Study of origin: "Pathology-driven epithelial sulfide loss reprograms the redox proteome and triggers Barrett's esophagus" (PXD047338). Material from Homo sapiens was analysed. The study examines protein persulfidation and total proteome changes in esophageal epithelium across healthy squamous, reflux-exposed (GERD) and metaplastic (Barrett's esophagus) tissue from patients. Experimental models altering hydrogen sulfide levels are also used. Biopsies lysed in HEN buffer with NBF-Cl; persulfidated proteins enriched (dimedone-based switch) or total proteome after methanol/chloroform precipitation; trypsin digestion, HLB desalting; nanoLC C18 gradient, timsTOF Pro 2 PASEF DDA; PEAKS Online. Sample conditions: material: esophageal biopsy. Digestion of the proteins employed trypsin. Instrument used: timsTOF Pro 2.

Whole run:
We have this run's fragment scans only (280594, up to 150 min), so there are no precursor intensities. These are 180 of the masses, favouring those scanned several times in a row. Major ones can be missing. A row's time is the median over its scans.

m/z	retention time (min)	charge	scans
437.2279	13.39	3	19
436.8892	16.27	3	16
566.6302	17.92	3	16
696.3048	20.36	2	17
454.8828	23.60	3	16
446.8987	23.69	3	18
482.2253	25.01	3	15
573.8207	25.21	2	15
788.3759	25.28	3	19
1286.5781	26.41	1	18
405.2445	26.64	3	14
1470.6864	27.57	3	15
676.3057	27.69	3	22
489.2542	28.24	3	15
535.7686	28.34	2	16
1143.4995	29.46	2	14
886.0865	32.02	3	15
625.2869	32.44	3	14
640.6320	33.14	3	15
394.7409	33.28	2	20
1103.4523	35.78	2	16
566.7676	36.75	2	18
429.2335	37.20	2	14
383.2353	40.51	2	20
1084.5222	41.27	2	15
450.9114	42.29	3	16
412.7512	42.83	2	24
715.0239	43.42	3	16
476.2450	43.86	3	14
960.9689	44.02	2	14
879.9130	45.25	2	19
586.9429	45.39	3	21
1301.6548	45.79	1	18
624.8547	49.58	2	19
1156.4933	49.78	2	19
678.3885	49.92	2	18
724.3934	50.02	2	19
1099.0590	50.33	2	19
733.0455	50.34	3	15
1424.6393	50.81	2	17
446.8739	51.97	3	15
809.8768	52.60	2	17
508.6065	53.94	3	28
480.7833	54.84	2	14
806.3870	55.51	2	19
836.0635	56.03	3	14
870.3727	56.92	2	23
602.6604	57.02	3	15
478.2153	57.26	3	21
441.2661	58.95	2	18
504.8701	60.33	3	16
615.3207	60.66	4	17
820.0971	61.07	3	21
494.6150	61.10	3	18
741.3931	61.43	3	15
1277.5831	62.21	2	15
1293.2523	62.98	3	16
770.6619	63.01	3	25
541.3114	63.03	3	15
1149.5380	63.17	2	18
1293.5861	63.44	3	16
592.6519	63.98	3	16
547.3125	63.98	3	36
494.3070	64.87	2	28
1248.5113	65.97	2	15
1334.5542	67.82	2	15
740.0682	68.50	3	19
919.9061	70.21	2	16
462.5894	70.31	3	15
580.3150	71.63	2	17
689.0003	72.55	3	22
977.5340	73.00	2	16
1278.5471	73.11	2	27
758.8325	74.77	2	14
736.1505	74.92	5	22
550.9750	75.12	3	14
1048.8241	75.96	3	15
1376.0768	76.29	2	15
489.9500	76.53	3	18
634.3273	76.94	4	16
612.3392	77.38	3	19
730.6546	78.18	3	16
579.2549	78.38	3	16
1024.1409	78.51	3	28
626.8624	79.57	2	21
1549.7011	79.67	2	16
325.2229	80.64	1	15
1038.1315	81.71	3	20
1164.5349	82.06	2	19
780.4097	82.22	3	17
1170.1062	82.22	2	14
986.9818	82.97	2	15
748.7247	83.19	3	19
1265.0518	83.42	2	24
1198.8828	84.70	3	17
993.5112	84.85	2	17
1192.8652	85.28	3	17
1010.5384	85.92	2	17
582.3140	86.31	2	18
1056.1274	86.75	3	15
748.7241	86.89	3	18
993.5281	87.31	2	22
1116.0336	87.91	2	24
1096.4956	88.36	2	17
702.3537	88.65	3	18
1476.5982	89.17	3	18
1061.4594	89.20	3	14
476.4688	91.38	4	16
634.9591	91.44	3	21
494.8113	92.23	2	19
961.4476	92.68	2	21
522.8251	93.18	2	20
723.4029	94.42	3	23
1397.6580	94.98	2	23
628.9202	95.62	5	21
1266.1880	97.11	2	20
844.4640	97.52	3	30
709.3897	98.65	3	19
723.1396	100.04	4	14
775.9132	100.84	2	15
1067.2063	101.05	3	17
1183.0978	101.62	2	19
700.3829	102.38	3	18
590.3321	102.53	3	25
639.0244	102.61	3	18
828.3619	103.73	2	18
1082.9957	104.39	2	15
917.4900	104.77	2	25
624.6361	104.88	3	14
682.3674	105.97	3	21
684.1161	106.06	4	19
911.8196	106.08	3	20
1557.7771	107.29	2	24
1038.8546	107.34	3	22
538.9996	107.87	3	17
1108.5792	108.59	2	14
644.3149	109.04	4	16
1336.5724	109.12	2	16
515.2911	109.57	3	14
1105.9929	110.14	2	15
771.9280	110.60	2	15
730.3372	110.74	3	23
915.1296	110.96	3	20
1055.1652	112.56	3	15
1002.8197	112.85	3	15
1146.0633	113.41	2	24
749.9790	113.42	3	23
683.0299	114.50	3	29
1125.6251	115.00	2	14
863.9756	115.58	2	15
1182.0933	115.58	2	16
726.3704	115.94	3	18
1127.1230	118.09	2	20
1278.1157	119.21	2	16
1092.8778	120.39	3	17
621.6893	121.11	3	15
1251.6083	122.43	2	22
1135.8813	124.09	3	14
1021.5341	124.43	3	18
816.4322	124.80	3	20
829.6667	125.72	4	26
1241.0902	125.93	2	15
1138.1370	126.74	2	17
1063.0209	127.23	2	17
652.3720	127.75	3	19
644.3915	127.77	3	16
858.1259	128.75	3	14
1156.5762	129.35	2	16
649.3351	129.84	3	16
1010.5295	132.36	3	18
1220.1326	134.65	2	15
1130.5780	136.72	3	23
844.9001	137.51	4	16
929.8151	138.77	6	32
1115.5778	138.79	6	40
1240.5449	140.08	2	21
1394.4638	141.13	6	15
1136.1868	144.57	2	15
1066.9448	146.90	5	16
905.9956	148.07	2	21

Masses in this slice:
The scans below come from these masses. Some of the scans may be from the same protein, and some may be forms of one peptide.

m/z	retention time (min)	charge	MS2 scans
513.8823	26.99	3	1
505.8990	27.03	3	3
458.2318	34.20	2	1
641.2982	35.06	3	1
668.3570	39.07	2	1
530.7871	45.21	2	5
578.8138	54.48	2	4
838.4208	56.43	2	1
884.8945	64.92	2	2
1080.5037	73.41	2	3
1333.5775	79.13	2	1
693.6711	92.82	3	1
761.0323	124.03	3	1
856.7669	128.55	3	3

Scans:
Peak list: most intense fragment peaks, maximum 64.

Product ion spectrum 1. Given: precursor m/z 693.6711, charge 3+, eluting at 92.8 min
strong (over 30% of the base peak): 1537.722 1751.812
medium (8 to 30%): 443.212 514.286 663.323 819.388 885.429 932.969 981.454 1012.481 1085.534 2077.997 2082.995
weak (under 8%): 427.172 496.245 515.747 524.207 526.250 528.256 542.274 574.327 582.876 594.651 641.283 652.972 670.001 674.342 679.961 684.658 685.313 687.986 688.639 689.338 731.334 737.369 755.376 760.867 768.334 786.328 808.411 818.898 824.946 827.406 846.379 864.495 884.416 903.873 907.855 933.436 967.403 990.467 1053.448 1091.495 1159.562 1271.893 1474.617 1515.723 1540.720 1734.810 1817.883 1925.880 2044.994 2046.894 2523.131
Suggested sequence: DVLDVYIEHRLM[Oxidation]M[Oxidation]EQR
How sure: fairly high
Source protein: DNA replication licensing factor MCM7 (MCM7, P33993)
Peak annotations: 1537.722 y11 | 818.898 y12^2 | 1751.812 y13 | 443.212 b4

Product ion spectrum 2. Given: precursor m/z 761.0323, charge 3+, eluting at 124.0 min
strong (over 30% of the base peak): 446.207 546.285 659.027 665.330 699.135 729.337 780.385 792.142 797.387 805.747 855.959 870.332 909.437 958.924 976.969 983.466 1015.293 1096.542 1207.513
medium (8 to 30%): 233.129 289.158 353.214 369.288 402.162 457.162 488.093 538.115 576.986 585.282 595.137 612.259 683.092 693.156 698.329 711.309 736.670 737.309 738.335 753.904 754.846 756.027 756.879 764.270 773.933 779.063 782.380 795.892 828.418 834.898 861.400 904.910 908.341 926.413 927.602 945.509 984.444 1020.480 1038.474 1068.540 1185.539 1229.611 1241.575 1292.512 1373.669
Suggested sequence: [Gln->pyro-Glu]-QLPFRGDEGIFEESFIEER
How sure: fairly high
Source protein: Sorting nexin-12 (SNX12, Q9UMY4)
Peak annotations: 546.285 y4 | 780.385 y6 | 909.437 y7 | 1038.474 y8 | 1185.539 y9 | 797.387 b7 | 983.466 b9 | 1096.542 b10 | 446.207 y7-H2O^2 | 1020.480 y8-H2O | 665.330 b6-NH3 | 1068.540 a10

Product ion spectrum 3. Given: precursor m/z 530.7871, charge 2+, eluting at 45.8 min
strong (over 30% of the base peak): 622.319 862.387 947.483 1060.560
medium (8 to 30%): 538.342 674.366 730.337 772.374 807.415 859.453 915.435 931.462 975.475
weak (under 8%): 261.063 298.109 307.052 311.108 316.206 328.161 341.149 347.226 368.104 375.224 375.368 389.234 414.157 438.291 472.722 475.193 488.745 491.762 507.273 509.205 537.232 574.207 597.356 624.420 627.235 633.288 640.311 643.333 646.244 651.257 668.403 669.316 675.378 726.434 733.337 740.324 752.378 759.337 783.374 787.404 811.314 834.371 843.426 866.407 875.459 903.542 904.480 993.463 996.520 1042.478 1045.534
Suggested sequence: IITE[Dehydrated]GFEAAK
How sure: medium
Alternatives: IIT[Dehydrated]EGFEAAK [very low]
The doubt is over which residue is modified.
Source protein: T-complex protein 1 subunit zeta (CCT6A, P40227)
Peak annotations for the leading candidate: 622.319 y6 | 733.337 y7 | 947.483 y9 | 643.333 b6 | 772.374 b7 | 843.426 b8 | 1060.560 prec

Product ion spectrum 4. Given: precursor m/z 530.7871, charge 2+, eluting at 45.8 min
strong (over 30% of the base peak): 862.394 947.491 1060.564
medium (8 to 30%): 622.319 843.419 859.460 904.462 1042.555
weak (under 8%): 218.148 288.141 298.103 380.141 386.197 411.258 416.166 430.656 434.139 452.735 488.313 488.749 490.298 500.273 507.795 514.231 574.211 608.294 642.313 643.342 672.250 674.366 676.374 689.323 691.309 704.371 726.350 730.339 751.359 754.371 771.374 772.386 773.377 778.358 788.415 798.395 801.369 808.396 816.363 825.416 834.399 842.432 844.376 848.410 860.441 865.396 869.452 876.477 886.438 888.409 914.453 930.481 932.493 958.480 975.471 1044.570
Suggested sequence: IIT[Dehydrated]EGFEAAK
How sure: fairly high
Source protein: T-complex protein 1 subunit zeta (CCT6A, P40227)
Peak annotations: 218.148 y2 | 622.319 y6 | 751.359 y7 | 834.399 y8 | 947.491 y9 | 643.342 b6 | 772.386 b7 | 843.419 b8 | 914.453 b9 | 754.371 b7-H2O | 825.416 b8-H2O | 1060.564 prec

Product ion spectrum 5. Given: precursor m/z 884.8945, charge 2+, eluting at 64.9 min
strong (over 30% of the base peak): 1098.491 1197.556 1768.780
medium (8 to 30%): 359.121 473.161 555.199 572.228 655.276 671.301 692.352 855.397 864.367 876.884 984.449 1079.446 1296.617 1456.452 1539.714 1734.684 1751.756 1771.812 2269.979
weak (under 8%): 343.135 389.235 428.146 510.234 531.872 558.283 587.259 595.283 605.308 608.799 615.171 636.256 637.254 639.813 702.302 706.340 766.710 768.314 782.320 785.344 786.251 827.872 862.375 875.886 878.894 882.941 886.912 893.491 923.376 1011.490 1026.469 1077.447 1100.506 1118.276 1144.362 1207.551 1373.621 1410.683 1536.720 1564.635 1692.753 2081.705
Suggested sequence: DNENVVNEYSSELEK
How sure: high
Source protein: Fibrinogen beta chain (FGB, P02675)
Peak annotations: 389.235 y3 | 605.308 y5 | 692.352 y6 | 855.397 y7 | 984.449 y8 | 1098.491 y9 | 1197.556 y10 | 1296.617 y11 | 1410.683 y12 | 1539.714 y13 | 359.121 b3 | 473.161 b4 | 572.228 b5 | 671.301 b6 | 785.344 b7 | 1077.447 b9 | 639.813 y11-H2O^2 | 555.199 b5-NH3 | 768.314 b7-NH3 | 875.886 prec-H2O^2 | 1768.780 prec

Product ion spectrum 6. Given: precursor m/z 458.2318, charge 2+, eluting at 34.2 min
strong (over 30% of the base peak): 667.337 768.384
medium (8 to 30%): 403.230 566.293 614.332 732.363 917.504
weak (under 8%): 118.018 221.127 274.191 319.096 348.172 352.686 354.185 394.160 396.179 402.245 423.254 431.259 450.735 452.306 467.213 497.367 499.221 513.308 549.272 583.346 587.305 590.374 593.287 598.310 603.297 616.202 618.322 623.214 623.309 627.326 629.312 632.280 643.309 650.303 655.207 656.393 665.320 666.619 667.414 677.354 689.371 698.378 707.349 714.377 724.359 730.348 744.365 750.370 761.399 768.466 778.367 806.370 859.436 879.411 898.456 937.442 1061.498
Suggested sequence: FTTYEVR
How sure: high
Source protein: Sorting nexin-12 (SNX12, Q9UMY4)
Peak annotations: 274.191 y2 | 403.230 y3 | 566.293 y4 | 667.337 y5 | 768.384 y6 | 549.272 y4-NH3 | 650.303 y5-NH3 | 750.370 y6-H2O | 221.127 a2 | 394.160 int(TYE)

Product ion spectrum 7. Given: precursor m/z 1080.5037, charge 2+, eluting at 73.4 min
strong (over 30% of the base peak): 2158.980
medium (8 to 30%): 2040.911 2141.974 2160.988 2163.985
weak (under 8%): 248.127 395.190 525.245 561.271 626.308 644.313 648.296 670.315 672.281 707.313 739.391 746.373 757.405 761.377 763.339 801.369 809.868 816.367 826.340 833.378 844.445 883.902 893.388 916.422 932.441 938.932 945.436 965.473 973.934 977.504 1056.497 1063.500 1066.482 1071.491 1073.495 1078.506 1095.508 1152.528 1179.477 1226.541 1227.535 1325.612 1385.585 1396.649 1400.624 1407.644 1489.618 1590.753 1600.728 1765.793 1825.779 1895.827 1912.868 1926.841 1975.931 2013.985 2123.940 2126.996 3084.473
Suggested sequence: TLTTSGTLSTHM[Oxidation]DQQFFQT
How sure: fairly high
Source protein: Integrin beta-4 (ITGB4, P16144)
Peak annotations: 248.127 y2 | 395.190 y3 | 670.315 y5 | 1385.585 y11 | 809.868 b15^2 | 1765.793 b16 | 1912.868 b17 | 2040.911 b18 | 1179.477 y9-H2O | 644.313 b7-H2O | 757.405 b8-H2O | 844.445 b9-H2O | 1600.728 b15-H2O | 1895.827 b17-NH3 | 1071.491 prec-H2O^2
Likely interfering peptide: ETFGVNNAVYGIDAM[Oxidation]NPSSR [z=2] - 648.296 b6 | 707.313 y6 | 833.378 b8 | 932.441 b9 | 1095.508 b10 | 1152.528 b11 | 1226.541 y11 | 1325.612 y12 | 1396.649 y13

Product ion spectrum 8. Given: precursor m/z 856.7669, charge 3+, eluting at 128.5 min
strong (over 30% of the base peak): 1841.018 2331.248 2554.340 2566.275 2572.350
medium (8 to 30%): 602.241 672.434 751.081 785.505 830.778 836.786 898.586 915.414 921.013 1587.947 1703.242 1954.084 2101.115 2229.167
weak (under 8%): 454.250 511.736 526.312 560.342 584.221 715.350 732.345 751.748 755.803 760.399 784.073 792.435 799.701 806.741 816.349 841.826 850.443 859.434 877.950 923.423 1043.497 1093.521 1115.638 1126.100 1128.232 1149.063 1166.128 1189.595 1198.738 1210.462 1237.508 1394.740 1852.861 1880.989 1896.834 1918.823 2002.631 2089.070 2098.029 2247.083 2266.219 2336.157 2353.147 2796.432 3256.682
Suggested sequence: VATAQDDITGDGTTSNVLIIGELLK with an aluminium ion in place of three protons (+23.958 Da); the site is not settled
How sure: low
Source protein: T-complex protein 1 subunit zeta (CCT6A, P40227), if the peptide is right
Peak annotations: 785.505 y7 | 898.586 y8 | 1198.738 y11 | 877.950 y17^2 | 2098.029 y20 | 1149.063 y22^2

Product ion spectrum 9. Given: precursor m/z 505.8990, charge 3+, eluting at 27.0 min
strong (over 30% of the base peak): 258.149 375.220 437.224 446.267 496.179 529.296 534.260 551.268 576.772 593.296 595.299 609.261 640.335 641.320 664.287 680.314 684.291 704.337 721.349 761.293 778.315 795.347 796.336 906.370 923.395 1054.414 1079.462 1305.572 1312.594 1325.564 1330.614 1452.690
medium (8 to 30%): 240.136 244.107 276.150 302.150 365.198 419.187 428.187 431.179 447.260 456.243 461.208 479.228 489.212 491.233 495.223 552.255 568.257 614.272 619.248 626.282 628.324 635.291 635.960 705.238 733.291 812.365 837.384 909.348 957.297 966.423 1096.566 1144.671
Suggested sequence: WLHNEDQM[Oxidation]AVEK
How sure: high
Source protein: Transaldolase (TALDO1, P37837)
Peak annotations: 276.150 y2 | 375.220 y3 | 446.267 y4 | 593.296 y5 | 721.349 y6 | 1079.462 y9 | 437.224 b3 | 551.268 b4 | 680.314 b5 | 795.347 b6 | 923.395 b7 | 258.149 y2-H2O | 529.296 y5-CH4SO | 704.337 y6-NH3 | 1312.594 y11-NH3 | 778.315 b6-NH3 | 906.370 b7-NH3 | 1305.572 b11-CH4SO | 496.179 int(HNED)

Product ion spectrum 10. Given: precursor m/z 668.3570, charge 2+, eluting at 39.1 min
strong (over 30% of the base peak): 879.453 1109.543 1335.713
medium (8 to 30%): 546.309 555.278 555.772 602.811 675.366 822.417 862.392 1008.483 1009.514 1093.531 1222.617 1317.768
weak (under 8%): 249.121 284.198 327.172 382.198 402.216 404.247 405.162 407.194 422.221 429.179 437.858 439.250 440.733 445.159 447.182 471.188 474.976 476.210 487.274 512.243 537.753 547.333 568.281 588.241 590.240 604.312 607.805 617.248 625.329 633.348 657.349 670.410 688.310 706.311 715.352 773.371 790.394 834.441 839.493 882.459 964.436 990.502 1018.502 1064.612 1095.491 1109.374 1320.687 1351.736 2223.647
Suggested sequence: IITEGFEAAKEK
How sure: high
Source protein: T-complex protein 1 subunit zeta (CCT6A, P40227)
Peak annotations: 404.247 y3 | 675.366 y6 | 879.453 y8 | 1008.483 y9 | 1109.543 y10 | 555.278 y10^2 | 1222.617 y11 | 790.394 b7 | 657.349 y6-H2O | 990.502 y9-H2O | 602.811 y11-H2O^2 | 439.250 b4-H2O | 1335.713 prec

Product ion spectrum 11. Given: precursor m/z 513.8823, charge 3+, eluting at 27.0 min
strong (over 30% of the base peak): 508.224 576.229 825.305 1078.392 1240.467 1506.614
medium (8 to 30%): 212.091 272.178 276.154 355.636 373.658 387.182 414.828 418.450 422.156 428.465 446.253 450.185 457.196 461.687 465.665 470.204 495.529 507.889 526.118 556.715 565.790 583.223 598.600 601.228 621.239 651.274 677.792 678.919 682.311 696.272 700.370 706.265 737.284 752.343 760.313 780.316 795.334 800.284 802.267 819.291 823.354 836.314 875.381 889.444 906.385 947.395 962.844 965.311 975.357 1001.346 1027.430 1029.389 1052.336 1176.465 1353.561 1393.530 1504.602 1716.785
Suggested sequence: WLHNEDQM[Oxidation]AVEK with an aluminium ion in place of three protons (+23.958 Da) (unlocalised)
How sure: fairly high
Source protein: Transaldolase (TALDO1, P37837)
Peak annotations: 276.154 y2 | 446.253 y4 | 1240.467 y10 | 1353.561 y11 | 819.291 b6 | 583.223 b9^2 | 1393.530 b11 | 422.156 y7-NH3^2 | 802.267 b6-NH3 | 465.665 b7-NH3^2 | 272.178 a2 | 507.889 prec-H2O^3

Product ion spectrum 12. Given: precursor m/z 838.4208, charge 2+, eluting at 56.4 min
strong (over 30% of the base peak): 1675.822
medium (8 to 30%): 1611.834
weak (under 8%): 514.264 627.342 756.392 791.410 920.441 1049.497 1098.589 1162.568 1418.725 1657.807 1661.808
Suggested sequence: AGEAGKLEEVM[Oxidation]QELR
How sure: fairly high
Source protein: Coronin-1B (CORO1B, Q9BR76)
Peak annotations: 791.410 y6 | 920.441 y7 | 1049.497 y8 | 1162.568 y9 | 1418.725 y12 | 514.264 b6 | 627.342 b7 | 756.392 b8 | 1675.822 prec

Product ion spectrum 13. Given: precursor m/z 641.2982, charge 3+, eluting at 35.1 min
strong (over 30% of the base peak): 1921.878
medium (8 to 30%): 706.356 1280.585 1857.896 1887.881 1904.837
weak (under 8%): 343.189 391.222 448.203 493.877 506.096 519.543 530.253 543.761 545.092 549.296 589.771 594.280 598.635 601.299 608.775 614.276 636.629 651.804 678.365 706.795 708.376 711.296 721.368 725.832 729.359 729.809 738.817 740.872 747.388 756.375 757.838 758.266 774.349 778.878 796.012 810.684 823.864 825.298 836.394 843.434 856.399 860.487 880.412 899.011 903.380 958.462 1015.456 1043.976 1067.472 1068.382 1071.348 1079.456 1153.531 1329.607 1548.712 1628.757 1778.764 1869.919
Compared with scan 9, the neutral mass is about 406.20 Da heavier. The peaks in common include scan 9's y9. Moved by the same mass: scan 9's b3 to 843.434 (b6 here), b7 to 1329.607 (b10 here).
Suggested sequence: SFRW[Oxidation]LHNEDQM[Oxidation]AVEK
How sure: low
Source protein: Transaldolase (TALDO1, P37837), if the peptide is right
Peak annotations: 721.368 y6 | 836.394 y7 | 1079.456 y9 | 608.775 y10^2 | 706.356 b5 | 843.434 b6 | 543.761 b8^2 | 1329.607 b10 | 738.817 b11^2 | 774.349 b12^2 | 823.864 b13^2 | 757.838 y12-NH3^2 | 729.809 b11-H2O^2 | 1628.757 b13-H2O

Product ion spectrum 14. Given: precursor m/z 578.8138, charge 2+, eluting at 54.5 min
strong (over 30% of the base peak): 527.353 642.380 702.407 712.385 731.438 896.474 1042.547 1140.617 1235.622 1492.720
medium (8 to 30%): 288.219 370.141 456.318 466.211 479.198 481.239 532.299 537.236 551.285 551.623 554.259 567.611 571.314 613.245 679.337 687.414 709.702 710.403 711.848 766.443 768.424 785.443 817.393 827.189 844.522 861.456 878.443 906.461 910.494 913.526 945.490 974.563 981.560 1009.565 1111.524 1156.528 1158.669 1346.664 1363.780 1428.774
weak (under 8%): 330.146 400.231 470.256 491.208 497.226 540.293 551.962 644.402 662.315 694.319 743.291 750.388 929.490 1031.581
Suggested sequence: no peptide assigned

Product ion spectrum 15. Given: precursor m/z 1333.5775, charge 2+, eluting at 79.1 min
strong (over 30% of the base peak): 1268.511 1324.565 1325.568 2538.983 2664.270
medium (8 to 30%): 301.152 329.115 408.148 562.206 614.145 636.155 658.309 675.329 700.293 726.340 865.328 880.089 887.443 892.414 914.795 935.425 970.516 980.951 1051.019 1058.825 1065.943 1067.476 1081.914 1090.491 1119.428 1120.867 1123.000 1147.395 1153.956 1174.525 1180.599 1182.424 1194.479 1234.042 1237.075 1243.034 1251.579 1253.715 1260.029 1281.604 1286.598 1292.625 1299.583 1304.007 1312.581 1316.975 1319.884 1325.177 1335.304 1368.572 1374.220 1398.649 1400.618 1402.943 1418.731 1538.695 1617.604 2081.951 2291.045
Suggested sequence: NSVDELNNNVEAVSQTSSSSFQYM[Oxidation]
How sure: medium
Source protein: Fibrinogen beta chain (FGB, P02675), if the peptide is right
Peak annotations: 329.115 y2 | 865.328 y7 | 1268.511 y11 | 301.152 b3 | 658.309 b6 | 1299.583 b12 | 1398.649 b13 | 1324.565 prec-H2O^2

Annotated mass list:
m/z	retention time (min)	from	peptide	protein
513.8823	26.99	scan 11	WLHNEDQM[Oxidation]AVEK + an aluminium ion in place of three protons (+23.958 Da) (site open)	TALDO1
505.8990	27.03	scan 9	WLHNEDQM[Oxidation]AVEK	TALDO1
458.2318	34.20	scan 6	FTTYEVR	SNX12
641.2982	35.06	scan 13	SFRW[Oxidation]LHNEDQM[Oxidation]AVEK (uncertain)	TALDO1, if the peptide is right
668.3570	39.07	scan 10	IITEGFEAAKEK	CCT6A
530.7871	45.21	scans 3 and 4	IIT[Dehydrated]EGFEAAK	CCT6A
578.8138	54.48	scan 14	not assigned	-
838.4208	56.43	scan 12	AGEAGKLEEVM[Oxidation]QELR	CORO1B
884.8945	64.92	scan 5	DNENVVNEYSSELEK	FGB
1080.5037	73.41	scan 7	TLTTSGTLSTHM[Oxidation]DQQFFQT	ITGB4
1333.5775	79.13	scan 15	NSVDELNNNVEAVSQTSSSSFQYM[Oxidation] (uncertain)	FGB, if the peptide is right
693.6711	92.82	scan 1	DVLDVYIEHRLM[Oxidation]M[Oxidation]EQR	MCM7
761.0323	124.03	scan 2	[Gln->pyro-Glu]-QLPFRGDEGIFEESFIEER	SNX12
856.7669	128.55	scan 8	VATAQDDITGDGTTSNVLIIGELLK + an aluminium ion in place of three protons (+23.958 Da) (site open) (only a guess)	CCT6A, if the peptide is right

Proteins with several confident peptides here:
- Scans 2 and 6: 2 peptides of Sorting nexin-12 (SNX12, Q9UMY4). These scans cover residues 47-53 and 101-119 of its 162 residues.
- Scans 3, 4 and 10: 2 peptides of T-complex protein 1 subunit zeta (CCT6A, P40227). These scans cover residues 118-129 of its 531 residues. Scan 8 may belong here too.